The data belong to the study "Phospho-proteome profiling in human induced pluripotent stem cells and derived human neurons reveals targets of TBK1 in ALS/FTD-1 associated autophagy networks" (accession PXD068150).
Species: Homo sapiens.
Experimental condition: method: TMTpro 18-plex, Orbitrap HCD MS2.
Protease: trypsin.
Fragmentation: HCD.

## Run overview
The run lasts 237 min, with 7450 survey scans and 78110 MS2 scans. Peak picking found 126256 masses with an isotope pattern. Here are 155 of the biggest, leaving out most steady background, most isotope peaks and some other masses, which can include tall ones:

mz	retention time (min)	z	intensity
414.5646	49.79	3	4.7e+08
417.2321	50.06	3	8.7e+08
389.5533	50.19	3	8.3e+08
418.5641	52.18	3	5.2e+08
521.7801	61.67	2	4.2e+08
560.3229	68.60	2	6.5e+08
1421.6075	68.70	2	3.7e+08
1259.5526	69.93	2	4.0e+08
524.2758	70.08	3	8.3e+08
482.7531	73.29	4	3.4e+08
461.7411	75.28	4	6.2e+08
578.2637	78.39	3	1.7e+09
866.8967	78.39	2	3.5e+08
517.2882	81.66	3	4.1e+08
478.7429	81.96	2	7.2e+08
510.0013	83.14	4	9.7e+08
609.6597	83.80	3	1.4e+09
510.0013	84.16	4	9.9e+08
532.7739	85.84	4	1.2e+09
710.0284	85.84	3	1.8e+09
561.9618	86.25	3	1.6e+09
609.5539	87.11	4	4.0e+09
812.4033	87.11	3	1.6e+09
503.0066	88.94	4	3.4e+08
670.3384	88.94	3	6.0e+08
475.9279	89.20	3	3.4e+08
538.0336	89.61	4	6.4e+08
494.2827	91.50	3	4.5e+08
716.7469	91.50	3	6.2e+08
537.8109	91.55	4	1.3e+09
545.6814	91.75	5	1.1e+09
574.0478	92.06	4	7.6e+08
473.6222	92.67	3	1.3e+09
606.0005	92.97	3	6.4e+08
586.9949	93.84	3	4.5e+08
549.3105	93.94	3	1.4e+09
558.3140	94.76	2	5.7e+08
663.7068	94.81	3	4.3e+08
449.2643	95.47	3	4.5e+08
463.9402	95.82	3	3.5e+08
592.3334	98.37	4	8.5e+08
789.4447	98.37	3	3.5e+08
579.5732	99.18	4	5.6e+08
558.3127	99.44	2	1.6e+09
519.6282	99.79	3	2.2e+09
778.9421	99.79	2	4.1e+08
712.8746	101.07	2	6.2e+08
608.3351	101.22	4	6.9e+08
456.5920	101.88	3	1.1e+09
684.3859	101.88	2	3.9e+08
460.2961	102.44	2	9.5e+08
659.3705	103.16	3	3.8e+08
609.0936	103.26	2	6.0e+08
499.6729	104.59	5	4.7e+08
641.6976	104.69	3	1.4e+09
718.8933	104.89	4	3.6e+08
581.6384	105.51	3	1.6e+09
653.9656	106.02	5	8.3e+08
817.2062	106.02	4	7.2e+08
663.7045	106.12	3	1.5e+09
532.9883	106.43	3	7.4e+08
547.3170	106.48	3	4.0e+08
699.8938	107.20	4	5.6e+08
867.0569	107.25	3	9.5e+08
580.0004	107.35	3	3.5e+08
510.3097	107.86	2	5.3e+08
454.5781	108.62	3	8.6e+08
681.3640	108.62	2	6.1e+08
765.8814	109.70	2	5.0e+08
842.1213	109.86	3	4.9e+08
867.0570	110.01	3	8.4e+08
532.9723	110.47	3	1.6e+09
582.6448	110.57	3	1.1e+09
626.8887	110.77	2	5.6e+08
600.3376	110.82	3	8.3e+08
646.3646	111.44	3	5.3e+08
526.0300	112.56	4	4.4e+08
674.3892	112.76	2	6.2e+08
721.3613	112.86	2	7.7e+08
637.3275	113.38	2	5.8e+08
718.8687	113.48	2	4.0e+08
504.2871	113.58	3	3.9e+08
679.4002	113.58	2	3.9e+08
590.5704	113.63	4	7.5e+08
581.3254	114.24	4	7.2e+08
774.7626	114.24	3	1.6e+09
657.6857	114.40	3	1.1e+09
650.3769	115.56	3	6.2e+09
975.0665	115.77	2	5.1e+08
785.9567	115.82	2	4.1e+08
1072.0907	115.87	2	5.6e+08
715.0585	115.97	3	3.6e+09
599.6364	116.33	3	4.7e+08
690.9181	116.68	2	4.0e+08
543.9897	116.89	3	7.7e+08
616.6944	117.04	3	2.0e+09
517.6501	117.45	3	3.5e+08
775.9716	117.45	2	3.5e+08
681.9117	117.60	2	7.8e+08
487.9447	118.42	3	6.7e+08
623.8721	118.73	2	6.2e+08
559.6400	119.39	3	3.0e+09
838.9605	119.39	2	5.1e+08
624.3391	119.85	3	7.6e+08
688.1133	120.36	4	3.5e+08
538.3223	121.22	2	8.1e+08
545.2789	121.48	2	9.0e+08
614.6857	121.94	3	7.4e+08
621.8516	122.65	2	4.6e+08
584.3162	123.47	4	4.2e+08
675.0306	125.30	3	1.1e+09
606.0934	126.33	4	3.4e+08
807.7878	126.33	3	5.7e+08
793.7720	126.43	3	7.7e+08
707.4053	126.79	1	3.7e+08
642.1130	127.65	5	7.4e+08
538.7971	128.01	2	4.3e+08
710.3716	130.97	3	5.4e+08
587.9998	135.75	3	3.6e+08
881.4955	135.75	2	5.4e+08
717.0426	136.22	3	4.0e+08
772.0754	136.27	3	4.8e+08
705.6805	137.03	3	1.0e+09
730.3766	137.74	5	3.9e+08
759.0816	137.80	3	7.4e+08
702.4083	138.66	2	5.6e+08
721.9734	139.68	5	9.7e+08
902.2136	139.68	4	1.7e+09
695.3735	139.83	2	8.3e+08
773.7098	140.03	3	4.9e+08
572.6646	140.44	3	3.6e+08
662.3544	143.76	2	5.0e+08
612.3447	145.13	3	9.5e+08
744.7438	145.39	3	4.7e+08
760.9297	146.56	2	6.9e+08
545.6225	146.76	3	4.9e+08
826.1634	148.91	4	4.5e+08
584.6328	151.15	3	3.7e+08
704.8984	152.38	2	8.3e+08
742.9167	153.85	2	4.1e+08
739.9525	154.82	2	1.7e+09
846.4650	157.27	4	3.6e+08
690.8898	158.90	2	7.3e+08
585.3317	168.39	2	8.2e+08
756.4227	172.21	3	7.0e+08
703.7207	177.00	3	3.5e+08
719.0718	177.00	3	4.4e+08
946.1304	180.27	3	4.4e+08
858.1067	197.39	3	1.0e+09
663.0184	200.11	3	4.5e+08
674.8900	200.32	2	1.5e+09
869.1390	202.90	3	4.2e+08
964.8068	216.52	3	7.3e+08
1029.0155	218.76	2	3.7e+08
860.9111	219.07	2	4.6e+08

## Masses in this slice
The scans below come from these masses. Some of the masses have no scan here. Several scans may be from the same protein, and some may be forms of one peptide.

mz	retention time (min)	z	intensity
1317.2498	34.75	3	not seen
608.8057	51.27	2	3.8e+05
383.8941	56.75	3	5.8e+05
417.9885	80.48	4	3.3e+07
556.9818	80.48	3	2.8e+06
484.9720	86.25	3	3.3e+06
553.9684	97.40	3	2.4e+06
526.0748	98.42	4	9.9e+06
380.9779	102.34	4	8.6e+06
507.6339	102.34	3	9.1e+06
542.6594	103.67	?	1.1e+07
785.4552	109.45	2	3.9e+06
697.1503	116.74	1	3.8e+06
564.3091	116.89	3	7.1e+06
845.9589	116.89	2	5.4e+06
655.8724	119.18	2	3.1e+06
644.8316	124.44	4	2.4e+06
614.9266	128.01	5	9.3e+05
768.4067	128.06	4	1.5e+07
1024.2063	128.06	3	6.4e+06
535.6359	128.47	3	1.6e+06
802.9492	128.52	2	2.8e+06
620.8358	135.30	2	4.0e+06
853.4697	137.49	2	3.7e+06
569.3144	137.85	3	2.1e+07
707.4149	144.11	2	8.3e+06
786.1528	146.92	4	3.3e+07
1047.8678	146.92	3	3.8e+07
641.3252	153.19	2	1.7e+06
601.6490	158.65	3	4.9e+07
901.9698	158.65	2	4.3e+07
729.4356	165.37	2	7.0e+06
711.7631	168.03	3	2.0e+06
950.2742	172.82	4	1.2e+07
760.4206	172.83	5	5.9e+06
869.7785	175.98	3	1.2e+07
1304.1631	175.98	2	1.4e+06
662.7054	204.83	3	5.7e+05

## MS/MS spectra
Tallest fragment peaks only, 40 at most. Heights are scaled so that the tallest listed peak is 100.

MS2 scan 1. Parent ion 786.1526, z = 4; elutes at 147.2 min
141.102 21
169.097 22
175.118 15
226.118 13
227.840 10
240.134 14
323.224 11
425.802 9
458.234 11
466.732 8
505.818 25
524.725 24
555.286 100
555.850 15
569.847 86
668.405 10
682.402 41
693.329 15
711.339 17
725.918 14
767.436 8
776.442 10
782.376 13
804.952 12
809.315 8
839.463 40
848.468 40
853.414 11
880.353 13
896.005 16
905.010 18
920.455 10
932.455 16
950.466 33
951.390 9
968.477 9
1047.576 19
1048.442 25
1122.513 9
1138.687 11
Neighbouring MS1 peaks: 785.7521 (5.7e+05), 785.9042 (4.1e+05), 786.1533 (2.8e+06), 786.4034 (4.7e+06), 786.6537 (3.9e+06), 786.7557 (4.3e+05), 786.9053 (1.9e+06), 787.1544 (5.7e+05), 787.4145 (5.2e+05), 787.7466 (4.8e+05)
Explained peaks:
- y5, 555.286
- b4++, 569.847
- b6++, 682.402
- b10++, 848.468
- b10-H2O++, 839.463
- y10-H3PO4, 950.466
- y10, 1048.442
- b3++, 505.818
- y10++, 524.725
- PA internal, 169.097
- PA-CO internal, 141.102
- b14++, 1047.576
- b11++, 905.010
- y7-H3PO4, 711.339
- b11-H2O++, 896.005
- y1, 175.118
- PAA internal, 240.134
- b7++, 725.918
- y8-H3PO4, 782.376
- QP internal, 226.118
- y8, 880.353
- b9++, 804.952
- y9-H3PO4, 853.414
- b4, 1138.687
- y4, 458.234
- b8++, 776.442
- b2++, 425.802
- y9, 951.390
- y12-H3PO4, 1122.513
- b8-H2O++, 767.436
- y7, 809.315
Putative peptide: (tmtpro)-K(tmtpro)LC(cam)QPQSTGSLLGDPAASS(ph)PPGER [probable, 90%] / (tmtpro)-K(tmtpro)LC(cam)QPQSTGSLLGDPAAS(ph)SPPGER [unlikely, 10%]
The fragments leave the site open.
Protein: RNA polymerase II elongation factor ELL (ELL, P55199)

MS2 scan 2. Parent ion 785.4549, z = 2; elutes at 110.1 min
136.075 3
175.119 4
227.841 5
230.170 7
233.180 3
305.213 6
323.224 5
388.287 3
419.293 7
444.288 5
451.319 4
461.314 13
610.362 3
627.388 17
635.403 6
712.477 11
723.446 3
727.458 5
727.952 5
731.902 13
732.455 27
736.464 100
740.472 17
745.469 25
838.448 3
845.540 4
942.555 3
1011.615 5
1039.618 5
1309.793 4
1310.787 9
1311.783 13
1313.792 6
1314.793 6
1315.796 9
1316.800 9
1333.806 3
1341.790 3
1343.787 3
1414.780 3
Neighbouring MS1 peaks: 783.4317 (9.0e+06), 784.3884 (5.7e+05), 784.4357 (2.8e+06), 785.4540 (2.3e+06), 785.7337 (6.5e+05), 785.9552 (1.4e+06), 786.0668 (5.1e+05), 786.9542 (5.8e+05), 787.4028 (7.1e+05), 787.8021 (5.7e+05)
Explained peaks:
- precursor-H3PO4++, 736.464
- y4, 732.455
- b3-H3PO4, 627.388
- b4-H3PO4, 740.472
- b1, 461.314
- cleaved tag, 305.213
- y3, 635.403
- y7-H3PO4, 1011.615
- y1, 451.319
- y5, 845.540
- b4, 838.448
Putative peptide: (tmtpro)-RPS(ph)LPPSK(tmtpro) [confident, 99%]
Protein: Zinc finger CCCH domain-containing protein 14 (ZC3H14, Q6PJT7)

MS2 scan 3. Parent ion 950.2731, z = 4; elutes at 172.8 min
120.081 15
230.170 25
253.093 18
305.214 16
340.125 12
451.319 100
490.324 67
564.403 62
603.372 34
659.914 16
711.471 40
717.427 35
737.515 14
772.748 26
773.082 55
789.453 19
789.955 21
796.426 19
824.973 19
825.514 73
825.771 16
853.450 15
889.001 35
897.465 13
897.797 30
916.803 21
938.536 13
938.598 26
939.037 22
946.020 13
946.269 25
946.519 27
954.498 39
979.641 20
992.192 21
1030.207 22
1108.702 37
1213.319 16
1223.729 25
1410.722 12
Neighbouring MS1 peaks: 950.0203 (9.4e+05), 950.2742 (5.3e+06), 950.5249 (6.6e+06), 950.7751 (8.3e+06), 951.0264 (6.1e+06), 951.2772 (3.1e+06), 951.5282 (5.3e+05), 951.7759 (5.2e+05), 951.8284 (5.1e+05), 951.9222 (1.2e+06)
Explained peaks:
- y1, 451.319
- y4, 825.514
- b3++, 490.324
- y2, 564.403
- b16+++ isotope, 773.082
- y3, 711.471
- y7, 1108.702
- b7++, 717.427
- b11++, 889.001
- b5++, 603.372
- b20+++ isotope, 897.797
- precursor-NH3++++ 2nd isotope, 946.519
- b16+++, 772.748
- y5, 938.598
- precursor-NH3++++ isotope, 946.269
- y8, 1223.729
- b12++ isotope, 939.037
- b9++ isotope, 789.955
- b3, 979.641
- b9++, 789.453
- b10++, 824.973
- b17+++, 796.426
- HD internal, 253.093
- cleaved tag, 305.214
- b6++, 659.914
- imm. F, 120.081
- b1, 737.515
- b20+++, 897.465
- precursor-NH3++++, 946.020
- b12++, 938.536
- SHD internal, 340.125
Putative peptide: (tmtpro)-K(tmtpro)IEPELDGSAQVTSHDASTN(deam)GLINFIK(tmtpro) [confident, 98%]
Protein: Glucose-6-phosphate isomerase (GPI, P06744)

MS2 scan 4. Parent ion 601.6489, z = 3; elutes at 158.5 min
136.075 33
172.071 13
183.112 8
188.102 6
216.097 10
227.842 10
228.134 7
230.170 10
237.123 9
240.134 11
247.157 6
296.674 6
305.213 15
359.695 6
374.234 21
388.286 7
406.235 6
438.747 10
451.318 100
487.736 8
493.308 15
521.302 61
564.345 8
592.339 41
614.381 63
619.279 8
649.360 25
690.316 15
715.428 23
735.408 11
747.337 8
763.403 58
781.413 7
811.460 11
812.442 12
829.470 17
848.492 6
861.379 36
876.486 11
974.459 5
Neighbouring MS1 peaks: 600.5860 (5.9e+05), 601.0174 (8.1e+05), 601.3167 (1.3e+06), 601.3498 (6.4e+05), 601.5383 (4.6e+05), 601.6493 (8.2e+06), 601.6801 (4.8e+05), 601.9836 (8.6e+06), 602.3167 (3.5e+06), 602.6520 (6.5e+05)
Explained peaks:
- y1, 451.318
- y2, 614.381
- b2-H3PO4, 521.302
- b5-H3PO4, 763.403
- b3-H3PO4, 592.339
- b5, 861.379
- imm. Y, 136.075
- b4-H3PO4, 649.360
- y3, 715.428
- y4, 829.470
- b3, 690.316
- cleaved tag, 305.213
- GN internal, 172.071
- y4-NH3, 812.442
- b6-H3PO4, 876.486
- y4-H2O, 811.460
- NT internal, 216.097
- b4, 747.337
- b2, 619.279
- NL internal, 228.134
- y4-H2O++, 406.235
- NT-CO internal, 188.102
- b6, 974.459
Putative peptide: (tmtpro)-S(ph)FAGNLNTYK(tmtpro) [confident, 99%]
Protein: ATP-dependent 6-phosphofructokinase, platelet type (PFKP, Q01813)

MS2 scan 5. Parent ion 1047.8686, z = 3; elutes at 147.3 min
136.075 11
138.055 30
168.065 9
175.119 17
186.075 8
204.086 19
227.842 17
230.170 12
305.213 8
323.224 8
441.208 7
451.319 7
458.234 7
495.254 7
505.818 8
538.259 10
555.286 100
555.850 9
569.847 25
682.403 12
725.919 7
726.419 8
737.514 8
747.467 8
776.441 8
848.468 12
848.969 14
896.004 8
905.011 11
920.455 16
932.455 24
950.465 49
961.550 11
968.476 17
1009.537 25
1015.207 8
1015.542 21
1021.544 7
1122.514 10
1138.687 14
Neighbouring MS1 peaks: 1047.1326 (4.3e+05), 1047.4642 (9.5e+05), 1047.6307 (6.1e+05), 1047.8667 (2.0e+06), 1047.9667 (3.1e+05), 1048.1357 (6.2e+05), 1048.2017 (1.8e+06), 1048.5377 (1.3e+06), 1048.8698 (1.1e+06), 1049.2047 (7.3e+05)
The same neutral mass as scan 1, in a different charge state and at about the same time. The peaks in common include that scan's b6++, b7++, b8++, b10++, b11++, y1, y4 and y5.
Explained peaks:
- y5, 555.286
- y10-H3PO4, 950.465
- b4++, 569.847
- precursor-H3PO4+++ isotope, 1015.542
- y1, 175.119
- b10++ isotope, 848.969
- b4, 1138.687
- b10++, 848.468
- b6++, 682.403
- b12++, 961.550
- b11++, 905.011
- y5-NH3, 538.259
- y12-H3PO4, 1122.514
- precursor-H3PO4+++, 1015.207
- b1, 737.514
- b8++, 776.441
- cleaved tag, 305.213
- b7++ isotope, 726.419
- b11-H2O++, 896.004
- b3++, 505.818
- y4, 458.234
- b7++, 725.919
- y4-NH3, 441.208
Putative peptide: (tmtpro)-K(tmtpro)LC(cam)QPQSTGSLLGDPAASS(ph)PPGER [probable, 85%] / (tmtpro)-K(tmtpro)LC(cam)QPQSTGSLLGDPAAS(ph)SPPGER [unlikely, 15%]
The fragments leave the site open.
Protein: RNA polymerase II elongation factor ELL (ELL, P55199)

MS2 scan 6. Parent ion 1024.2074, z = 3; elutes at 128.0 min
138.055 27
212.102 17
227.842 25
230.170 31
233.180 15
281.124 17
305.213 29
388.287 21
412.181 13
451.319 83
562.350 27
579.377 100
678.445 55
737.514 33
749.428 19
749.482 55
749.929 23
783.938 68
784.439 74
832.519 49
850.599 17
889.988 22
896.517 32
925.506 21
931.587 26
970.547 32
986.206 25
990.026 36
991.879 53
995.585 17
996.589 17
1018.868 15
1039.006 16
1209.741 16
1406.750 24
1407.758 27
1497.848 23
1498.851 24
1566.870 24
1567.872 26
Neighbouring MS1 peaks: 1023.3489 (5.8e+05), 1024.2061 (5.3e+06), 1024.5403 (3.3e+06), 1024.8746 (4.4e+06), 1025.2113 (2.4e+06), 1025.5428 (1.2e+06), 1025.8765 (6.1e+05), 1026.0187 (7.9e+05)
Explained peaks:
- y2, 579.377
- y1, 451.319
- b10-H3PO4++ isotope, 784.439
- b10-H3PO4++, 783.938
- y3, 678.445
- y4, 749.482
- y5-CH4SO, 832.519
- b1, 737.514
- y5, 896.517
- cleaved tag, 305.213
- y2-NH3, 562.350
- y10 isotope, 1407.758
- b10-H3PO4 isotope, 1567.872
- y6-CH4SO, 931.587
- b10-H3PO4, 1566.870
- y10, 1406.750
- b9 isotope, 1498.851
- b9++ isotope, 749.929
- b9, 1497.848
- b9++, 749.428
- y6 isotope, 996.589
- PN internal, 212.102
- b2, 850.599
- y6, 995.585
- b6, 1209.741
- PNAE internal, 412.181
Putative peptide: (tmtpro)-K(tmtpro)ITSGNSSNS(ph)PNAEVM(ox)AVQK(tmtpro) [confident, 98%]
Protein: Activating transcription factor 7-interacting protein 2 (ATF7IP2, Q5U623)

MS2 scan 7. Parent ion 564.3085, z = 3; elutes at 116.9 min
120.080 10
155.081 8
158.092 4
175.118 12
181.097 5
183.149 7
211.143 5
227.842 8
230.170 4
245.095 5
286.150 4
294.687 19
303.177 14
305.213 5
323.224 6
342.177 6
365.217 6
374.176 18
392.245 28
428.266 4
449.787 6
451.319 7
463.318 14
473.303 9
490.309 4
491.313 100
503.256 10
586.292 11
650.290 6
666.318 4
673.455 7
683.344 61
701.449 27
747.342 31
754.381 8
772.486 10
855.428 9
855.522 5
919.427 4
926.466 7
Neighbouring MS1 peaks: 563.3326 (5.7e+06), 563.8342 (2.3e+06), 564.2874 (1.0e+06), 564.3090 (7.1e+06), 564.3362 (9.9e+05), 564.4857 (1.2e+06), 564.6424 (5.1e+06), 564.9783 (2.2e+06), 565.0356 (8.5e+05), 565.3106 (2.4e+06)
Explained peaks:
- b2, 491.313
- y6-CH4SO, 683.344
- y6, 747.342
- b1, 392.245
- b4, 701.449
- y6++, 374.176
- y2, 303.177
- a2, 463.318
- y1, 175.118
- y5-CH4SO, 586.292
- y4, 503.256
- b5, 772.486
- y8-CH4SO, 855.428
- b2-H2O, 473.303
- y7-CH4SO, 754.381
- PL-CO internal, 183.149
- a4, 673.455
- y9-CH4SO, 926.466
- y6-CH4SO++, 342.177
- y5, 650.290
- PM(ox) internal, 245.095
- PL internal, 211.143
- cleaved tag, 305.213
- b6-H2O, 855.522
- y8, 919.427
- y1-NH3, 158.092
- y2-NH3, 286.150
Putative peptide: (tmtpro)-SVPLATAPM(ox)AEQR [confident, 99%]
Protein: Coatomer subunit gamma-1 (COPG1, Q9Y678)

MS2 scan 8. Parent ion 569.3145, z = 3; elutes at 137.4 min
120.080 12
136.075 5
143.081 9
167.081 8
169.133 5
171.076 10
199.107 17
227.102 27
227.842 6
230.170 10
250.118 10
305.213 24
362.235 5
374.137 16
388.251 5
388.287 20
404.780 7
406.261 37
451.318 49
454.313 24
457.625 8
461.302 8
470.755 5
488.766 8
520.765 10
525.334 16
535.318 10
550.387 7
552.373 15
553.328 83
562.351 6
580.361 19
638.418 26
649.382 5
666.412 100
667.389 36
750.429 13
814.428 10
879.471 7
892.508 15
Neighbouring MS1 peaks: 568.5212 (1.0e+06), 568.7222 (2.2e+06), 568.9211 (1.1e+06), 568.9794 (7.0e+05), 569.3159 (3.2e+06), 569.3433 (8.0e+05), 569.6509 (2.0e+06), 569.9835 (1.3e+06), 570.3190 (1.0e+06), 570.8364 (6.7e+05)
Explained peaks:
- b3, 666.412
- b2, 553.328
- y1, 451.318
- b1, 406.261
- y3, 667.389
- PE internal, 227.102
- a3, 638.418
- cleaved tag, 305.213
- y2, 580.361
- PE-CO internal, 199.107
- a2, 525.334
- PEM(ox) internal, 374.137
- b5, 892.508
- y4-CH4SO, 750.429
- imm. F, 120.080
- y6++, 520.765
- b2-H2O, 535.318
- y4, 814.428
- y6-CH4SO++, 488.766
- y5-CH4SO, 879.471
- y2-H2O, 562.351
- y3-H2O, 649.382
Putative peptide: (tmtpro)-TFLPEM(ox)SEK(tmtpro) [confident, 99%]
Protein: NADH dehydrogenase [ubiquinone] 1 alpha subcomplex subunit 10, mitochondrial (NDUFA10, O95299)

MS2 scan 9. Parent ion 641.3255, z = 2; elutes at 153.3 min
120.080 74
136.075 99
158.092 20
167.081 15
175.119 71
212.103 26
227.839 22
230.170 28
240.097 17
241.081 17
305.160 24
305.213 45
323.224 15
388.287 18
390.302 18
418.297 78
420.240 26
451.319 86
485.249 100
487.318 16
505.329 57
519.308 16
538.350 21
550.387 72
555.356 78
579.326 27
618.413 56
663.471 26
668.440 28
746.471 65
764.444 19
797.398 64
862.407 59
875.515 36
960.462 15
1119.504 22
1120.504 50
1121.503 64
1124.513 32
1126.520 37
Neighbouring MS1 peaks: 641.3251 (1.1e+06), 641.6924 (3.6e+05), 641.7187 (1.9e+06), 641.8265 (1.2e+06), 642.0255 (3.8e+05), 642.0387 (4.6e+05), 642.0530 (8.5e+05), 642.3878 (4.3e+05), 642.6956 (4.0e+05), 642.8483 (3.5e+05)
Explained peaks:
- y3, 485.249
- imm. Y, 136.075
- imm. F, 120.080
- y1, 175.119
- b4, 797.398
- y6, 862.407
- cleaved tag, 305.213
- b1, 420.240
- y2-NH3, 305.160
- y1-NH3, 158.092
- b2, 519.308
- b5, 960.462
Putative peptide: (tmtpro)-DVYDYFR [confident, 99%]
Protein: Protein farnesyltransferase/geranylgeranyltransferase type-1 subunit alpha (FNTA, P49354)

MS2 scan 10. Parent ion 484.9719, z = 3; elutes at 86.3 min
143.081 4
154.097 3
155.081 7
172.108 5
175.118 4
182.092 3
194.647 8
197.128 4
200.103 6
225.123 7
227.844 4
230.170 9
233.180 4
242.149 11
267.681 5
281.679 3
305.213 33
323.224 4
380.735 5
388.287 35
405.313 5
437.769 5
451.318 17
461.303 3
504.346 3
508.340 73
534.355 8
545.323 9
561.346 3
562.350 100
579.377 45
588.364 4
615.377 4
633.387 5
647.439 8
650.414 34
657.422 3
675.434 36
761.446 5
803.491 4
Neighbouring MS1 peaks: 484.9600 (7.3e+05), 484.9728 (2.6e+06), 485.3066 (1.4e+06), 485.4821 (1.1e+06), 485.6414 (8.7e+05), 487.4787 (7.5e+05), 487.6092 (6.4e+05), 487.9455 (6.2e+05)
Explained peaks:
- b2, 562.350
- y2, 508.340
- y3, 579.377
- b3, 675.434
- y4, 650.414
- cleaved tag, 305.213
- y1, 451.318
- LQ internal, 242.149
- b2-NH3, 545.323
- a2, 534.355
- a3, 647.439
- QA internal, 200.103
- QA-CO internal, 172.108
- a1, 405.313
- y4-NH3, 633.387
- y5-NH3, 761.446
- b5++, 437.769
- b4, 803.491
- AA internal, 143.081
- b2++, 281.679
- b3-H2O, 657.422
Putative peptide: K(tmtpro)ELQAAGK(tmtpro) [likely, 80%] / (tmtpro)-KELQAAGK(tmtpro) [unlikely, 10%]
The fragments leave the site open.
Protein: Glucose-6-phosphate isomerase (GPI, P06744)

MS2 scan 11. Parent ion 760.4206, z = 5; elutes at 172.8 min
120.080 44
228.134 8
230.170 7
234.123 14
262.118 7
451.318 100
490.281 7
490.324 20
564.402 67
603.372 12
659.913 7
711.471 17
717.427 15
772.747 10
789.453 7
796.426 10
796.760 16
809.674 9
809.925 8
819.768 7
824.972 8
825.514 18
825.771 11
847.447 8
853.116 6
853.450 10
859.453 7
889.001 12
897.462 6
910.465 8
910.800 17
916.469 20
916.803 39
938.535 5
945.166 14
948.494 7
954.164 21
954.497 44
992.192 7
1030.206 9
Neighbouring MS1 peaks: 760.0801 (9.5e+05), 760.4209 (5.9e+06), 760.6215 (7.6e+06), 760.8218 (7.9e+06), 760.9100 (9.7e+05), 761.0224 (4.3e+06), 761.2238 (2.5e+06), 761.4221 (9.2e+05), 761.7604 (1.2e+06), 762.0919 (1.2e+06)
The same neutral mass as scan 3, at another charge and at about the same time. The peaks in common include that scan's b12++, b16+++, b17+++, b20+++, y1, y2, y3 and y4.
Explained peaks:
- y1, 451.318
- y2, 564.402
- b22+++ isotope, 954.497
- imm. F, 120.080
- b21+++ isotope, 916.803
- b22+++, 954.164
- b3++, 490.324
- b21+++, 916.469
- y4, 825.514
- y3, 711.471
- b17+++ isotope, 796.760
- b7++, 717.427
- NF-CO internal, 234.123
- b5++, 603.372
- b11++, 889.001
- b16+++, 772.747
- b17+++, 796.426
- QV internal, 228.134
- b10++, 824.972
- b9++, 789.453
- NF internal, 262.118
- b6++, 659.913
- y13-NH3++, 859.453
- b20+++, 897.462
- b12++, 938.535
Putative peptide: (tmtpro)-K(tmtpro)IEPELDGSAQVTSHDASTN(deam)GLINFIK(tmtpro) [likely, 75%]
Protein: Glucose-6-phosphate isomerase (GPI, P06744), if the peptide is right

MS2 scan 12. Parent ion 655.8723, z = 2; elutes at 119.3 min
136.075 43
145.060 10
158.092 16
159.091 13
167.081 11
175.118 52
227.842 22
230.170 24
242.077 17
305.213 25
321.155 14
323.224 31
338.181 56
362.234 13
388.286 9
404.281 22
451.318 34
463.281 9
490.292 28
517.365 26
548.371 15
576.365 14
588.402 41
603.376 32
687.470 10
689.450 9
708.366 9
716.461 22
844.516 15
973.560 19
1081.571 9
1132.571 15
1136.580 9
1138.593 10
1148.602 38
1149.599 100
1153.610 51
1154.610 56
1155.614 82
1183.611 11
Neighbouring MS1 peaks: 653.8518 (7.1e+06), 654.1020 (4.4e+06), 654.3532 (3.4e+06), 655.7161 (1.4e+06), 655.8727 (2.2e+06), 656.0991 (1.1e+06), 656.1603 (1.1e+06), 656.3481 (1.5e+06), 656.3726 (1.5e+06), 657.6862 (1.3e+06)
Explained peaks:
- y2, 338.181
- y1, 175.118
- imm. Y, 136.075
- b3, 603.376
- b2, 490.292
- cleaved tag, 305.213
- b4, 716.461
- b6, 973.560
- y1-NH3, 158.092
- b5, 844.516
- y2-NH3, 321.155
- b1, 362.234
- y5, 708.366
Putative peptide: (tmtpro)-GQILQEYR [confident, 99%]
Protein: RNA polymerase II elongation factor ELL (ELL, P55199)

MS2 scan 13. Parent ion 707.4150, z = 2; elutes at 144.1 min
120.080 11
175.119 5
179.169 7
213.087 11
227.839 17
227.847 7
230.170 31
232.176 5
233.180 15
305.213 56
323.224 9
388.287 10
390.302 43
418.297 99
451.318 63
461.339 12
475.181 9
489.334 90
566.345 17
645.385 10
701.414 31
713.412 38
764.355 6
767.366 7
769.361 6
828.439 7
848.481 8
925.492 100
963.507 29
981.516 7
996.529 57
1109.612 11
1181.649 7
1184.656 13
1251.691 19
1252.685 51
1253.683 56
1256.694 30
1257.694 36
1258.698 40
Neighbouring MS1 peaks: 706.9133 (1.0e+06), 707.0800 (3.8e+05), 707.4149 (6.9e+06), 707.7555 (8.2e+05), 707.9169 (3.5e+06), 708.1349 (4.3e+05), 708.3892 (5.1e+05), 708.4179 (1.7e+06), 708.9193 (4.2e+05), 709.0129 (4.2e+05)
Explained peaks:
- y5, 925.492
- b1, 418.297
- b2, 489.334
- y1, 451.318
- y6, 996.529
- cleaved tag, 305.213
- a1, 390.302
- y3, 713.412
- b4, 701.414
- b6, 963.507
- y2, 566.345
- a2, 461.339
- imm. F, 120.080
- PD internal, 213.087
- PDFD internal, 475.181
- b5, 848.481
- y4, 828.439
Putative peptide: (tmtpro)-LAPDFDK(tmtpro) [confident, 99%]
Protein: Dynamin-like GTPase OPA1, mitochondrial (OPA1, O60313)

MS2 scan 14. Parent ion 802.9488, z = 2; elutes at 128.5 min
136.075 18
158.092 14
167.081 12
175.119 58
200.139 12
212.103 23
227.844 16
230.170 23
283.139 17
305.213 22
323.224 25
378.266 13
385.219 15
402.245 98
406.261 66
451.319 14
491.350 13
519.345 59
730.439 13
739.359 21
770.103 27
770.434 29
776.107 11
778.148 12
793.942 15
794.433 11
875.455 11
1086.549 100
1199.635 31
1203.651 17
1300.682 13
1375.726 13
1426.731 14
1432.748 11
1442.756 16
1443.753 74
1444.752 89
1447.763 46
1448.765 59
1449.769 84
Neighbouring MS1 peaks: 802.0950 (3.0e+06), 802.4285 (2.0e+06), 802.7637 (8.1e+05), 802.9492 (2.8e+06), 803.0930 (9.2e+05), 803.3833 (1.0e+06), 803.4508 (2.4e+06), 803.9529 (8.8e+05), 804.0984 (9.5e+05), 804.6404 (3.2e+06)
Explained peaks:
- y10, 1086.549
- y3, 402.245
- b1, 406.261
- b2, 519.345
- y1, 175.119
- y11, 1199.635
- PN internal, 212.103
- cleaved tag, 305.213
- b9, 1203.651
- PNA internal, 283.139
- precursor-H2O++, 793.942
- y3-NH3, 385.219
- y1-NH3, 158.092
- b4, 730.439
- a2, 491.350
- a1, 378.266
- y8, 875.455
- precursor-NH3++, 794.433
Putative peptide: (tmtpro)-TLPNASTVDNIR [probable, 90%]
Protein: DNA mismatch repair protein Mlh1 (MLH1, P40692)

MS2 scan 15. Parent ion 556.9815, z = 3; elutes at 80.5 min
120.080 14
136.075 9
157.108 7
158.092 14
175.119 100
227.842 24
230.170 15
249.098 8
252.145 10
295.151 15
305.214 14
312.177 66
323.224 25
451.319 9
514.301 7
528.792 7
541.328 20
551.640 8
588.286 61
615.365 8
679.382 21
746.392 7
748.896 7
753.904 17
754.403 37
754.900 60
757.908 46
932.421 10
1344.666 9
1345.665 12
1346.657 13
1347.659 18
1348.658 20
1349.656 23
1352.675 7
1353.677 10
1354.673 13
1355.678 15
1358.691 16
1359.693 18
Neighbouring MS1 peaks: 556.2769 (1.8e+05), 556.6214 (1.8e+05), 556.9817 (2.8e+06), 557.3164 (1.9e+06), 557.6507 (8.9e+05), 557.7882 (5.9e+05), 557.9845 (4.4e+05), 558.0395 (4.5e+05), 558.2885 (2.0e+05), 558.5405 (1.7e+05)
Explained peaks:
- y1, 175.119
- y2, 312.177
- y4, 588.286
- b6++, 679.382
- b4++, 541.328
- y2-NH3, 295.151
- cleaved tag, 305.214
- imm. F, 120.080
- y1-NH3, 158.092
- y7, 932.421
- y1-H2O, 157.108
Putative peptide: (tmtpro)-K(tmtpro)QTDFEHR [confident, 99%]
Protein: ATP-dependent 6-phosphofructokinase, platelet type (PFKP, Q01813)

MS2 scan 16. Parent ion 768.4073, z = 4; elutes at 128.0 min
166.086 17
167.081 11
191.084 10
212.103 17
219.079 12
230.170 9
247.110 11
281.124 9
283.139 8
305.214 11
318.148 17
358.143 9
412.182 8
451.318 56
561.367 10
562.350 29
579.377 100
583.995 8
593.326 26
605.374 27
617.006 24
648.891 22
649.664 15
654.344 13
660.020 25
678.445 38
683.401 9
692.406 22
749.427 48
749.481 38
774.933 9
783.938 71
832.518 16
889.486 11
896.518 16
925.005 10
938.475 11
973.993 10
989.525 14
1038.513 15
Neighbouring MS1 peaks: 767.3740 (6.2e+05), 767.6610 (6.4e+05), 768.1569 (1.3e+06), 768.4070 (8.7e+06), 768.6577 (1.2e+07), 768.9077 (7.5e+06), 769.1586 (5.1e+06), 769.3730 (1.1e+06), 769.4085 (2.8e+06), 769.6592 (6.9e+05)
Same neutral mass as scan 6, at another charge and at about the same time. Shared peaks include that scan's b9++, y1, y2, y3, y4 and y5.
Explained peaks:
- y2, 579.377
- b10-H3PO4++, 783.938
- y1, 451.318
- b9++, 749.427
- y3, 678.445
- y4, 749.481
- y2-NH3, 562.350
- b6++, 605.374
- b7++, 648.891
- b8++, 692.406
- VM(ox)A internal, 318.148
- PN internal, 212.103
- y5, 896.518
- y5-CH4SO, 832.518
- b14++, 1038.513
- b14-H3PO4++, 989.525
- M(ox)A internal, 219.079
- b12++, 938.475
- cleaved tag, 305.214
- b12-H3PO4++, 889.486
- VM(ox) internal, 247.110
- b13++, 973.993
- y2-H2O, 561.367
- b13-H3PO4++, 925.005
- M(ox)A-CO internal, 191.084
- b8-H2O++, 683.401
- PNAE internal, 412.182
- PNA internal, 283.139
Putative peptide: (tmtpro)-K(tmtpro)ITSGNSSNS(ph)PNAEVM(ox)AVQK(tmtpro) [probable, 95%]
Protein: Activating transcription factor 7-interacting protein 2 (ATF7IP2, Q5U623)

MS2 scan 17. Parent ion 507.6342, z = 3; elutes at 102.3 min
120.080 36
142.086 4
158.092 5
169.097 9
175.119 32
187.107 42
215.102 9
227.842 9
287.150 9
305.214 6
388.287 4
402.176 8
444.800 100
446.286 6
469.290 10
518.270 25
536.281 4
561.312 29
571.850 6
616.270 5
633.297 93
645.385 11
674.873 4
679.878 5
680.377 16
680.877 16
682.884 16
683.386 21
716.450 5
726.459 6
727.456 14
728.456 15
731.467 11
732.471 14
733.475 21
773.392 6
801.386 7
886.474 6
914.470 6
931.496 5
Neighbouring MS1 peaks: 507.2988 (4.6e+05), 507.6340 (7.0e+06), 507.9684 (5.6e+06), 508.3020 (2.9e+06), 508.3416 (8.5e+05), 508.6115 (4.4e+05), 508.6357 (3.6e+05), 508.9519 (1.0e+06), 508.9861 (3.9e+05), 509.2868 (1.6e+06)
Explained peaks:
- y5++, 444.800
- b5, 633.297
- a2, 187.107
- imm. F, 120.080
- y1, 175.119
- b4, 518.270
- y8-NH3++, 645.385
- y9+++, 469.290
- PA internal, 169.097
- b2, 215.102
- b7, 801.386
- a7, 773.392
- a8, 886.474
- b8, 914.470
- y7-NH3++, 571.850
- cleaved tag, 305.214
- y1-NH3, 158.092
- b5-NH3, 616.270
Putative peptide: DVFRDPALK(tmtpro)R [confident, 99%]
Protein: Large ribosomal subunit protein eL27 (RPL27, P61353)

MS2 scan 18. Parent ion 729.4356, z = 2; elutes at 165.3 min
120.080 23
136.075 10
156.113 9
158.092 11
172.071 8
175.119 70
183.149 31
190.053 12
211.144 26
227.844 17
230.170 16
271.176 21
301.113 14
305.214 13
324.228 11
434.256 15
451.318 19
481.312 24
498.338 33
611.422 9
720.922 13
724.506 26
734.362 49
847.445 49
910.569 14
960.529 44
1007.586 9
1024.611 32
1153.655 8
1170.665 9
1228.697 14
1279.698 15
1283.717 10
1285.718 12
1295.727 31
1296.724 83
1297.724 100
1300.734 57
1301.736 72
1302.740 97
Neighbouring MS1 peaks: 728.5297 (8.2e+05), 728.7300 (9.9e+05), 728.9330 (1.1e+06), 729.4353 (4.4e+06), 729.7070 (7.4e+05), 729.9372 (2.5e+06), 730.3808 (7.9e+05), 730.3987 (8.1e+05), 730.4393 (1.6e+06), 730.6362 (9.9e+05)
Explained peaks:
- y1, 175.119
- b4, 734.362
- b5, 847.445
- b6, 960.529
- y4, 498.338
- y9, 1024.611
- y6, 724.506
- y4-NH3, 481.312
- y2-NH3, 271.176
- b1, 434.256
- NGE internal, 301.113
- y8, 910.569
- cleaved tag, 305.214
- precursor-NH3++, 720.922
- LLP internal, 324.228
- y1-NH3, 158.092
- y5, 611.422
- b8, 1170.665
- y9-NH3, 1007.586
Putative peptide: (tmtpro)-ENGELLPILR [confident, 99%]
Protein: Glutaredoxin-3 (GLRX3, O76003)

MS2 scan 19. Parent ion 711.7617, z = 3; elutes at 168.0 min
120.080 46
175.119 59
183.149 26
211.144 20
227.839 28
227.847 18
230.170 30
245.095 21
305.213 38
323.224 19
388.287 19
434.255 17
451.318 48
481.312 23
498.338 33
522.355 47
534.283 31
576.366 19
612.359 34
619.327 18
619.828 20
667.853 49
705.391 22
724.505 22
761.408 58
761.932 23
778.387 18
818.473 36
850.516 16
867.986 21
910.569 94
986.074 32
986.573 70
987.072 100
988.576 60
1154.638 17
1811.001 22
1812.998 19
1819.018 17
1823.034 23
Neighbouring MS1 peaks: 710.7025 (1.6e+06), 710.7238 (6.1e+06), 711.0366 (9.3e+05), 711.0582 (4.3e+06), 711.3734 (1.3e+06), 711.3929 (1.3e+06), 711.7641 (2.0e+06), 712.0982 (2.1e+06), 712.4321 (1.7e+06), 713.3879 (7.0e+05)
Compared with scan 18, this peptide measures about 675.41 Da heavier. Recurring here: that scan's b1, y1, y4, y6 and y8.
Explained peaks:
- y8, 910.569
- y1, 175.119
- cleaved tag, 305.213
- b9++, 818.473
- b5++, 612.359
- y4, 498.338
- y4-NH3, 481.312
- b8++, 761.932
- b7++, 705.391
- y6, 724.505
- b1, 434.255
- y10, 1154.638
- y12++, 850.516
Putative peptide: (tmtpro)-ELK(tmtpro)EN(deam)GELLPILR [confident, 98%]
Protein: Glutaredoxin-3 (GLRX3, O76003)

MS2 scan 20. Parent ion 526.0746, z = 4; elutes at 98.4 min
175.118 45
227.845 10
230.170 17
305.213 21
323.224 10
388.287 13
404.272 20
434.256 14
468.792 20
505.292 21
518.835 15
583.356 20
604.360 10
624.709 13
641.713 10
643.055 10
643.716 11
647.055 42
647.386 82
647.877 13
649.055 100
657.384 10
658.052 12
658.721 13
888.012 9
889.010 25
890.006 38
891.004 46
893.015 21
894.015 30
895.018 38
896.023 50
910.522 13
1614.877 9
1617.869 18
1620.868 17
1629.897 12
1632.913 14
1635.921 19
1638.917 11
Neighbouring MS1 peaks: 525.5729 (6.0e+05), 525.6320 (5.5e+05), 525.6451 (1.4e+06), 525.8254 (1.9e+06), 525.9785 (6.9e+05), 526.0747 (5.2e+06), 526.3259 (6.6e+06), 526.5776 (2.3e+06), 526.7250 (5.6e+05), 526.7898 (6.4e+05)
Explained peaks:
- y1, 175.118
- cleaved tag, 305.213
- b2, 505.292
- y4++, 404.272
- y5++, 468.792
- b5++, 583.356
- b4++, 518.835
- b1, 434.256
- b6++, 647.877
- b3, 604.360
- b9+++, 643.055
Putative peptide: (tmtpro)-EAVK(tmtpro)EESIK(tmtpro)R [confident, 99%]
Protein: Dynamin-like GTPase OPA1, mitochondrial (OPA1, O60313)

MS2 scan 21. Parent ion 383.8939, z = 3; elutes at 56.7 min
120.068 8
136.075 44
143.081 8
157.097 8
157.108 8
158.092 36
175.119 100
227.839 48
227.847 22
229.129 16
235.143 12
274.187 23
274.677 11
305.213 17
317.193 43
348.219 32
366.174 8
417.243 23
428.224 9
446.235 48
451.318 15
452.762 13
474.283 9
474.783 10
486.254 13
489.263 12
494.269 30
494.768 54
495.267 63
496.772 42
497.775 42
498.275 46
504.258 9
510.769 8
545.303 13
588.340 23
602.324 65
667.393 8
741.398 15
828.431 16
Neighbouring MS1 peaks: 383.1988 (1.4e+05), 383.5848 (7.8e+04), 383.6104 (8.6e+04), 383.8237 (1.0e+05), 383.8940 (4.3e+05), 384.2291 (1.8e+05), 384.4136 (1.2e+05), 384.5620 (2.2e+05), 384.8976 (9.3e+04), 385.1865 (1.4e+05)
Explained peaks:
- y1, 175.119
- y6, 602.324
- y4, 446.235
- y3, 317.193
- y1-NH3, 158.092
- b5++, 417.243
- b3-NH3, 588.340
- cleaved tag, 305.213
- y2-NH3, 229.129
- y7-NH3, 741.398
- b6++, 452.762
- y5, 545.303
- b2++, 274.677
- y4-H2O, 428.224
- GV internal, 157.097
- AA internal, 143.081
- y1-H2O, 157.108
Putative peptide: (tmtpro)-SRGVEAAR [confident, 99%]
Protein: Glucose-6-phosphate isomerase (GPI, P06744)

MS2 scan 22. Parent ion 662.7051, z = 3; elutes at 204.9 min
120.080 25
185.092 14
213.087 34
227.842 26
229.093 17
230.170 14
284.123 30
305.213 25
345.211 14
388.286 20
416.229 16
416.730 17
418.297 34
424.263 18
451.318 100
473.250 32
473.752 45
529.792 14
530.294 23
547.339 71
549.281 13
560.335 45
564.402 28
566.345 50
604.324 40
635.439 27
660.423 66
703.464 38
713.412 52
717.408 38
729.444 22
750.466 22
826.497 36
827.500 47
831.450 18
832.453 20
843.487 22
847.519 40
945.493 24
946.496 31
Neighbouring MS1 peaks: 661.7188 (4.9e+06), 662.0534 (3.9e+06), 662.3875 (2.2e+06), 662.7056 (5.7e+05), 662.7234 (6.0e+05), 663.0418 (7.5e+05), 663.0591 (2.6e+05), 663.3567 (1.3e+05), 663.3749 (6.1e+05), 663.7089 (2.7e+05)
Explained peaks:
- y1, 451.318
- b2, 547.339
- b3, 660.423
- y5, 847.519
- b1, 418.297
- PDA internal, 284.123
- y2, 564.402
- y3, 635.439
- cleaved tag, 305.213
- y4, 750.466
- y5++, 424.263
Putative peptide: (tmtpro)-LEIC(triox)NLTPDALK(tmtpro) [probable, 85%]
Protein: Calpain-1 catalytic subunit (CAPN1, P07384)

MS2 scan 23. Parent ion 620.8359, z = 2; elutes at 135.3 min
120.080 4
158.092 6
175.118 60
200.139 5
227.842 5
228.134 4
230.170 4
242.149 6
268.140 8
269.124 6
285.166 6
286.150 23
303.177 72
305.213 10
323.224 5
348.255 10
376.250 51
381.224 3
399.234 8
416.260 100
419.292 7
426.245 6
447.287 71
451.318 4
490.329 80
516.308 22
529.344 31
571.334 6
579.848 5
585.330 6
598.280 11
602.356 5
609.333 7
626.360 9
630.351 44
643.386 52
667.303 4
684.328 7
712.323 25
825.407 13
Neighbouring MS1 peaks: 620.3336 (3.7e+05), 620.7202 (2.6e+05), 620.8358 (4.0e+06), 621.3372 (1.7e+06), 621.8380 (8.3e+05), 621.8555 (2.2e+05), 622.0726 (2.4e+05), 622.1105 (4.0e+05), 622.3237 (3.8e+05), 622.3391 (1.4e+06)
Explained peaks:
- y3, 416.260
- y2, 303.177
- b2, 447.287
- y1, 175.118
- y5, 643.386
- b1, 376.250
- y4, 529.344
- b4, 712.323
- y2-NH3, 286.150
- b5, 825.407
- b3, 598.280
- a1, 348.255
- cleaved tag, 305.213
- y5-NH3, 626.360
- y3-NH3, 399.234
- a4, 684.328
- a2, 419.292
- y1-NH3, 158.092
- LQ internal, 242.149
- y2-H2O, 285.166
- NL-CO internal, 200.139
- NL internal, 228.134
Putative peptide: (tmtpro)-AAC(triox)NLLQR [probable, 90%]
Protein: ATP-dependent 6-phosphofructokinase, platelet type (PFKP, Q01813)

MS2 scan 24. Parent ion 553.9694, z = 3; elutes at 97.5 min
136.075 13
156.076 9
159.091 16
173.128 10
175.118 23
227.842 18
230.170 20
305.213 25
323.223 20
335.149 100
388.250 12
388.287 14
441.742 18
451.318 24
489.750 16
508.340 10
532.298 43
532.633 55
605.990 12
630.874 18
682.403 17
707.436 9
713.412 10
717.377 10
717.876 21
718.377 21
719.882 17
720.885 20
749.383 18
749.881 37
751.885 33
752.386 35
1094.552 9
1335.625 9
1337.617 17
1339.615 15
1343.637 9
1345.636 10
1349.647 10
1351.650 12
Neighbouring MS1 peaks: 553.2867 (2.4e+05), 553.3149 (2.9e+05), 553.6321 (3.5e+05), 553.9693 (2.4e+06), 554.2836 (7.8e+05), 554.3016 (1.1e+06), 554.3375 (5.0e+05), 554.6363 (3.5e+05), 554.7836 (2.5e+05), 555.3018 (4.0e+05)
Explained peaks:
- cleaved tag, 305.213
- y1, 451.318
- y4, 682.403
- imm. W, 159.091
- b5++, 489.750
- y2, 508.340
Putative peptide: (tmtpro)-TDRWDSSGK(tmtpro) [probable, 90%]
Protein: Inositol polyphosphate 5-phosphatase OCRL (OCRL, Q01968)

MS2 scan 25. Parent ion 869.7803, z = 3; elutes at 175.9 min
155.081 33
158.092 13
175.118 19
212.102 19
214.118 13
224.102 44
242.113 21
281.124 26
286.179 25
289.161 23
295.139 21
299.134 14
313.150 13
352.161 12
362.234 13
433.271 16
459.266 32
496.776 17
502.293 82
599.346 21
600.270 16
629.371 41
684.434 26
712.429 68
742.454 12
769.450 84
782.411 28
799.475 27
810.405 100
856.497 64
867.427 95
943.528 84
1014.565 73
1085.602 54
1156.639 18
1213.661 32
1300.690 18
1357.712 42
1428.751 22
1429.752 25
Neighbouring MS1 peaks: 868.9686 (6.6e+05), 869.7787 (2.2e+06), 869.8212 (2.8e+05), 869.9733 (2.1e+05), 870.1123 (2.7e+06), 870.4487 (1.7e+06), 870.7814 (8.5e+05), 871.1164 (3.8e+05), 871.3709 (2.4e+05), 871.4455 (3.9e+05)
Explained peaks:
- b5, 810.405
- b6, 867.427
- y11, 943.528
- b6-H3PO4, 769.450
- b3-H3PO4, 502.293
- y12, 1014.565
- b5-H3PO4, 712.429
- y10, 856.497
- y13, 1085.602
- PGS-H2O internal, 224.102
- y17, 1357.712
- y7, 629.371
- GP internal, 155.081
- y15, 1213.661
- y5, 459.266
- a5, 782.411
- y9, 799.475
- y18 isotope, 1429.752
- y3, 289.161
- y18, 1428.751
- PGS internal, 242.113
- b4-H3PO4, 599.346
- GPG internal, 212.102
- y1, 175.118
- y14, 1156.639
- y16, 1300.690
- b2, 433.271
- b3, 600.270
- GPGS internal, 299.134
- AAA internal, 214.118
- PGSA internal, 313.150
- y1-NH3, 158.092
- b1, 362.234
- y8, 742.454
Putative peptide: (tmtpro)-GAS(ph)PLGPGSAAGSGAAASGGLGLGLGGR [confident, 99%]
Protein: Myb/SANT-like DNA-binding domain-containing protein 2 (MSANTD2, Q6P1R3)

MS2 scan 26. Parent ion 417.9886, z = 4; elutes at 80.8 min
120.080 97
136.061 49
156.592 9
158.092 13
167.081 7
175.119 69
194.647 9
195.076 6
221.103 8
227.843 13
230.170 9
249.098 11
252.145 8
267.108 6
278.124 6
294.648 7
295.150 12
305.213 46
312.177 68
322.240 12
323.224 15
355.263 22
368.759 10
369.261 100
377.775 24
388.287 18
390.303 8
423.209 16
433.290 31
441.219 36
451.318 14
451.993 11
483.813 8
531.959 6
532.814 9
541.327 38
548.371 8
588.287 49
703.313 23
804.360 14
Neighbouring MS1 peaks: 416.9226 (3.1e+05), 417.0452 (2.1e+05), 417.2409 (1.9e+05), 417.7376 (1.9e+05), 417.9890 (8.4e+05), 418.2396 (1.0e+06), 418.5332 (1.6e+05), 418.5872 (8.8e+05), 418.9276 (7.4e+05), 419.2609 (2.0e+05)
The same neutral mass as scan 15, at another charge and at about the same time. Shared peaks include scan 15's b4++, y1, y2 and y4.
Explained peaks:
- b1++, 369.261
- imm. F, 120.080
- y1, 175.119
- y2, 312.177
- y4, 588.287
- cleaved tag, 305.213
- b4++, 541.327
- y3, 441.219
- b2++, 433.290
- y5, 703.313
- y3-H2O, 423.209
- y6, 804.360
- y1-NH3, 158.092
- y2-NH3, 295.150
- EH-H2O internal, 249.098
- y2++, 156.592
- b4-NH3++, 532.814
- b3++, 483.813
- y4++, 294.648
- EH internal, 267.108
Putative peptide: (tmtpro)-K(tmtpro)QTDFEHR [confident, 99%]
Protein: ATP-dependent 6-phosphofructokinase, platelet type (PFKP, Q01813)

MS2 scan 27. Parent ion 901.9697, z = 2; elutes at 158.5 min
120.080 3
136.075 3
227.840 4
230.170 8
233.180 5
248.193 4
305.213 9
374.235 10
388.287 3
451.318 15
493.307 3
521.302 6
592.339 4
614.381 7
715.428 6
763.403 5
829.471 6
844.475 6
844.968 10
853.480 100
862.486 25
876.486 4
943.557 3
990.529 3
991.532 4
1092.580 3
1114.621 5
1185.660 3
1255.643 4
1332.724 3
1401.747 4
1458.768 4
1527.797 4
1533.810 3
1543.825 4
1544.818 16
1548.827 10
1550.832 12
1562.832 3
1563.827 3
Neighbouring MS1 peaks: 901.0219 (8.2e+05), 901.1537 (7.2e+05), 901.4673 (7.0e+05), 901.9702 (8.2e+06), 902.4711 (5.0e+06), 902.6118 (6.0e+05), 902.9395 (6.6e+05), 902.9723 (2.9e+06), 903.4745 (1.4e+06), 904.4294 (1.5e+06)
The same neutral mass as scan 4, at another charge and at about the same time. Recurring here: that scan's y1, y2, y3 and y4.
Explained peaks:
- y1, 451.318
- cleaved tag, 305.213
- y2, 614.381
- y4, 829.471
- y3, 715.428
- b2-H3PO4, 521.302
- b5-H3PO4, 763.403
- b6-H3PO4, 876.486
- b3-H3PO4, 592.339
- imm. Y, 136.075
- b7-H3PO4, 990.529
- imm. F, 120.080
Putative peptide: (tmtpro)-S(ph)FAGNLNTYK(tmtpro) [confident, 99%]
Protein: ATP-dependent 6-phosphofructokinase, platelet type (PFKP, Q01813)

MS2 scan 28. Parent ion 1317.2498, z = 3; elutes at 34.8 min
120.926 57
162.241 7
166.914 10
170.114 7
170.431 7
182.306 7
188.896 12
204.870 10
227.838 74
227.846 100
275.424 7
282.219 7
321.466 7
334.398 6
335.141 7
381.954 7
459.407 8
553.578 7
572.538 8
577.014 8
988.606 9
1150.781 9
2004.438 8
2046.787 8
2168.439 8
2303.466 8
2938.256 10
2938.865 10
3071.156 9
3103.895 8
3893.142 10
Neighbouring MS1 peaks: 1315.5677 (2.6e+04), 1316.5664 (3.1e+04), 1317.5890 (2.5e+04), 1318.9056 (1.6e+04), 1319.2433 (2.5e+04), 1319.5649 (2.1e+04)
Explained peaks: nothing assigned
Putative peptide: unassigned

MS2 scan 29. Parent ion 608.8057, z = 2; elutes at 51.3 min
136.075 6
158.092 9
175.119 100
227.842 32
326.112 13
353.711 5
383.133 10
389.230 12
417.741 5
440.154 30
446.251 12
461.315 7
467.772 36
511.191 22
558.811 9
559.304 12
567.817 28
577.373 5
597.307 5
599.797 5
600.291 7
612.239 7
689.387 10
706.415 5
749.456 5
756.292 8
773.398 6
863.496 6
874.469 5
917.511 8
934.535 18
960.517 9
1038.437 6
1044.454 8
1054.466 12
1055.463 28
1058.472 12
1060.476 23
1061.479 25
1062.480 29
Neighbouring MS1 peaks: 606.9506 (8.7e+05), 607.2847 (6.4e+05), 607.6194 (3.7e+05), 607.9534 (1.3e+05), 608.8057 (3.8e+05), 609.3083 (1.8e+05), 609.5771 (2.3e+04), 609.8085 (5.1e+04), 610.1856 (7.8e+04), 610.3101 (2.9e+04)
Explained peaks:
- y1, 175.119
- y4, 440.154
- y5, 511.191
- y2, 326.112
- b7++, 446.251
- b5++, 389.230
- y3, 383.133
- b4-NH3, 689.387
- y1-NH3, 158.092
- y8, 756.292
- precursor-NH3++, 600.291
- y6, 612.239
- b1, 461.315
- precursor-H2O++, 599.797
- b4++, 353.711
- b4, 706.415
- b6++, 417.741
- b7-NH3, 874.469
- a3, 577.373
Putative peptide: (tmtpro)-RGSTAGGC(triox)R [probable, 90%]
Protein: Calpain-1 catalytic subunit (CAPN1, P07384) (or a close relative)

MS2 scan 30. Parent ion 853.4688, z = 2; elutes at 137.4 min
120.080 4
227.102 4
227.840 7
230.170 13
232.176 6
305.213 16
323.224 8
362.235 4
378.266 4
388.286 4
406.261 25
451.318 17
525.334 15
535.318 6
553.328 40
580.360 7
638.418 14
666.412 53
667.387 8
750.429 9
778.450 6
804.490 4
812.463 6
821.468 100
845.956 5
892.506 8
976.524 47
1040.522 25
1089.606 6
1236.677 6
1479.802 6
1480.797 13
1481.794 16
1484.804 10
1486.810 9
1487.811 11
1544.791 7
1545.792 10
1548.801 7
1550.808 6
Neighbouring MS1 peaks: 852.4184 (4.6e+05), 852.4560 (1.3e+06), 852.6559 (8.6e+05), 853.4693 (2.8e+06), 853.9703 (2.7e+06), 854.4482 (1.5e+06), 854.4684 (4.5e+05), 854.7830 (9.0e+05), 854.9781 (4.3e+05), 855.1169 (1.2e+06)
Same neutral mass as scan 8, in a different charge state and at about the same time. Recurring here: that scan's b1, b2, b3, b5, y1, y2 and y3.
Explained peaks:
- precursor-CH4SO++, 821.468
- b3, 666.412
- y6-CH4SO, 976.524
- b2, 553.328
- y6, 1040.522
- b1, 406.261
- y1, 451.318
- cleaved tag, 305.213
- a2, 525.334
- a3, 638.418
- y4-CH4SO, 750.429
- b5, 892.506
- y3, 667.387
- y2, 580.360
- y7-CH4SO, 1089.606
- b2-H2O, 535.318
- y8-CH4SO, 1236.677
- imm. F, 120.080
- a1, 378.266
Putative peptide: (tmtpro)-TFLPEM(ox)SEK(tmtpro) [confident, 99%]
Protein: NADH dehydrogenase [ubiquinone] 1 alpha subcomplex subunit 10, mitochondrial (NDUFA10, O95299)

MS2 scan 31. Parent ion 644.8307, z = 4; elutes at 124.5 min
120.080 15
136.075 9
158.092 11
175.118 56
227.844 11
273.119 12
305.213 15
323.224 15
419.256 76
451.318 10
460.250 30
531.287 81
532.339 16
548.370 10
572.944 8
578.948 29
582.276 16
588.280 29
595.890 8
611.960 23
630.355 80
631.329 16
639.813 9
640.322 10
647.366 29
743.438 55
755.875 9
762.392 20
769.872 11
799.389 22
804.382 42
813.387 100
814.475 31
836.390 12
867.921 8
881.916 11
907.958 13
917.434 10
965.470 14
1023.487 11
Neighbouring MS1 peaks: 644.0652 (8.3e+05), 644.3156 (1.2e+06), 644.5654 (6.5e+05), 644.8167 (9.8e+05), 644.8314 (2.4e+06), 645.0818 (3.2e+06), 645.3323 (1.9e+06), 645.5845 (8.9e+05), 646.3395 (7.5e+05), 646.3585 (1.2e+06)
Explained peaks:
- b12++, 813.387
- y5, 531.287
- y6, 630.355
- b1, 419.256
- y1, 175.118
- y7, 743.438
- b12-H2O++, 804.382
- y8, 814.475
- y4, 460.250
- b13+++, 588.280
- b3, 647.366
- b14+++, 611.960
- b4, 762.392
- b2, 532.339
- cleaved tag, 305.213
- y18++, 965.470
- y17++, 907.958
- y2-NH3, 273.119
- y1-NH3, 158.092
- b11++, 769.872
- b13++, 881.916
- b14++, 917.434
- precursor-H2O++++, 640.322
- b9++, 639.813
- imm. Y, 136.075
Putative peptide: (tmtpro)-NIDDGTSDRPYSHALVAGIDR [confident, 99%]
Protein: Large ribosomal subunit protein eL27 (RPL27, P61353)

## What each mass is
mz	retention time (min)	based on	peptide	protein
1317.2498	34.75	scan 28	not assigned	-
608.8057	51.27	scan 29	(tmtpro)-RGSTAGGC(triox)R	CAPN1 (or a close relative)
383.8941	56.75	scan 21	(tmtpro)-SRGVEAAR	GPI
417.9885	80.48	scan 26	(tmtpro)-K(tmtpro)QTDFEHR	PFKP
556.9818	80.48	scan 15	(tmtpro)-K(tmtpro)QTDFEHR	PFKP
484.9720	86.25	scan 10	K(tmtpro)ELQAAGK(tmtpro) (site uncertain)	GPI
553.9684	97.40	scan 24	(tmtpro)-TDRWDSSGK(tmtpro)	OCRL
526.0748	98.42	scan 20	(tmtpro)-EAVK(tmtpro)EESIK(tmtpro)R	OPA1
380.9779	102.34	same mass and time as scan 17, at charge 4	DVFRDPALK(tmtpro)R	RPL27
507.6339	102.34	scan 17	DVFRDPALK(tmtpro)R	RPL27
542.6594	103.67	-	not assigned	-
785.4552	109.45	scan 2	(tmtpro)-RPS(ph)LPPSK(tmtpro)	ZC3H14
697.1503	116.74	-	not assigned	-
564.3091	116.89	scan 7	(tmtpro)-SVPLATAPM(ox)AEQR	COPG1
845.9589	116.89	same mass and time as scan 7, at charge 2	(tmtpro)-SVPLATAPM(ox)AEQR	COPG1
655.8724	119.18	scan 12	(tmtpro)-GQILQEYR	ELL
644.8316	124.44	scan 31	(tmtpro)-NIDDGTSDRPYSHALVAGIDR	RPL27
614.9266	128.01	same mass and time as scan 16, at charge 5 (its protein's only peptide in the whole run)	(tmtpro)-K(tmtpro)ITSGNSSNS(ph)PNAEVM(ox)AVQK(tmtpro)	ATF7IP2 (rests on one peptide)
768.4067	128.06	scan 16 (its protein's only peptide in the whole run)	(tmtpro)-K(tmtpro)ITSGNSSNS(ph)PNAEVM(ox)AVQK(tmtpro)	ATF7IP2 (rests on one peptide)
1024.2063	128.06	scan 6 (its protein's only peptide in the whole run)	(tmtpro)-K(tmtpro)ITSGNSSNS(ph)PNAEVM(ox)AVQK(tmtpro)	ATF7IP2 (rests on one peptide)
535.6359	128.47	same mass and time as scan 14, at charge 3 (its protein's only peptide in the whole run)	(tmtpro)-TLPNASTVDNIR	MLH1 (rests on one peptide)
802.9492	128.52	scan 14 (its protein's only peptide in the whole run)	(tmtpro)-TLPNASTVDNIR	MLH1 (rests on one peptide)
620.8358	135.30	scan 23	(tmtpro)-AAC(triox)NLLQR	PFKP
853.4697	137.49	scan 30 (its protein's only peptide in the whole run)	(tmtpro)-TFLPEM(ox)SEK(tmtpro)	NDUFA10 (rests on one peptide)
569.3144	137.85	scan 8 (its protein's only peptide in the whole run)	(tmtpro)-TFLPEM(ox)SEK(tmtpro)	NDUFA10 (rests on one peptide)
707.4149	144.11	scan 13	(tmtpro)-LAPDFDK(tmtpro)	OPA1
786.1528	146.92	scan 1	(tmtpro)-K(tmtpro)LC(cam)QPQSTGSLLGDPAASS(ph)PPGER (site uncertain)	ELL
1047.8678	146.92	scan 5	(tmtpro)-K(tmtpro)LC(cam)QPQSTGSLLGDPAASS(ph)PPGER (site uncertain)	ELL
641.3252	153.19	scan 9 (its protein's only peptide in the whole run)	(tmtpro)-DVYDYFR	FNTA (rests on one peptide)
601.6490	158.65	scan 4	(tmtpro)-S(ph)FAGNLNTYK(tmtpro)	PFKP
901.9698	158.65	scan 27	(tmtpro)-S(ph)FAGNLNTYK(tmtpro)	PFKP
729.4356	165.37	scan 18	(tmtpro)-ENGELLPILR	GLRX3
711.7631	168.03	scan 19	(tmtpro)-ELK(tmtpro)EN(deam)GELLPILR	GLRX3
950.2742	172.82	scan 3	(tmtpro)-K(tmtpro)IEPELDGSAQVTSHDASTN(deam)GLINFIK(tmtpro)	GPI
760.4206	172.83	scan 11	(tmtpro)-K(tmtpro)IEPELDGSAQVTSHDASTN(deam)GLINFIK(tmtpro) (uncertain)	GPI, if the peptide is right
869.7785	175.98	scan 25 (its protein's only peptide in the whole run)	(tmtpro)-GAS(ph)PLGPGSAAGSGAAASGGLGLGLGGR	MSANTD2 (rests on one peptide)
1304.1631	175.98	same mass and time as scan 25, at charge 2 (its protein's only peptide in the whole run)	(tmtpro)-GAS(ph)PLGPGSAAGSGAAASGGLGLGLGGR	MSANTD2 (rests on one peptide)
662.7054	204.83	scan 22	(tmtpro)-LEIC(triox)NLTPDALK(tmtpro)	CAPN1

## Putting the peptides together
- Scans 1, 5 and 12: 2 peptides of RNA polymerase II elongation factor ELL (ELL, P55199). These scans cover residues 291-314 and 572-579 of its 621 residues.
- Scans 3, 10 and 21: 3 peptides of Glucose-6-phosphate isomerase (GPI, P06744). These scans cover residues 74-81, 447-454 and 524-550 of its 558 residues. Scan 11 may belong here too.
- Scans 4, 15, 23, 26 and 27: 3 peptides of ATP-dependent 6-phosphofructokinase, platelet type (PFKP, Q01813). These scans cover residues 110-117, 386-395 and 737-744 of its 784 residues.
- Scans 13 and 20: 2 peptides of Dynamin-like GTPase OPA1, mitochondrial (OPA1, O60313). These scans cover residues 165-171 and 702-711 of its 960 residues.
- Scans 17 and 31: 2 peptides of Large ribosomal subunit protein eL27 (RPL27, P61353). These scans cover residues 28-48 and 99-108 of its 136 residues.
- Scans 18 and 19: 2 peptides of Glutaredoxin-3 (GLRX3, O76003). These scans cover residues 320-332 of its 335 residues.
- Scans 22 and 29: 2 peptides of Calpain-1 catalytic subunit (CAPN1, P07384). These scans cover residues 348-359 and 377-385 of its 714 residues. 1 of the peptides could also come from a close relative.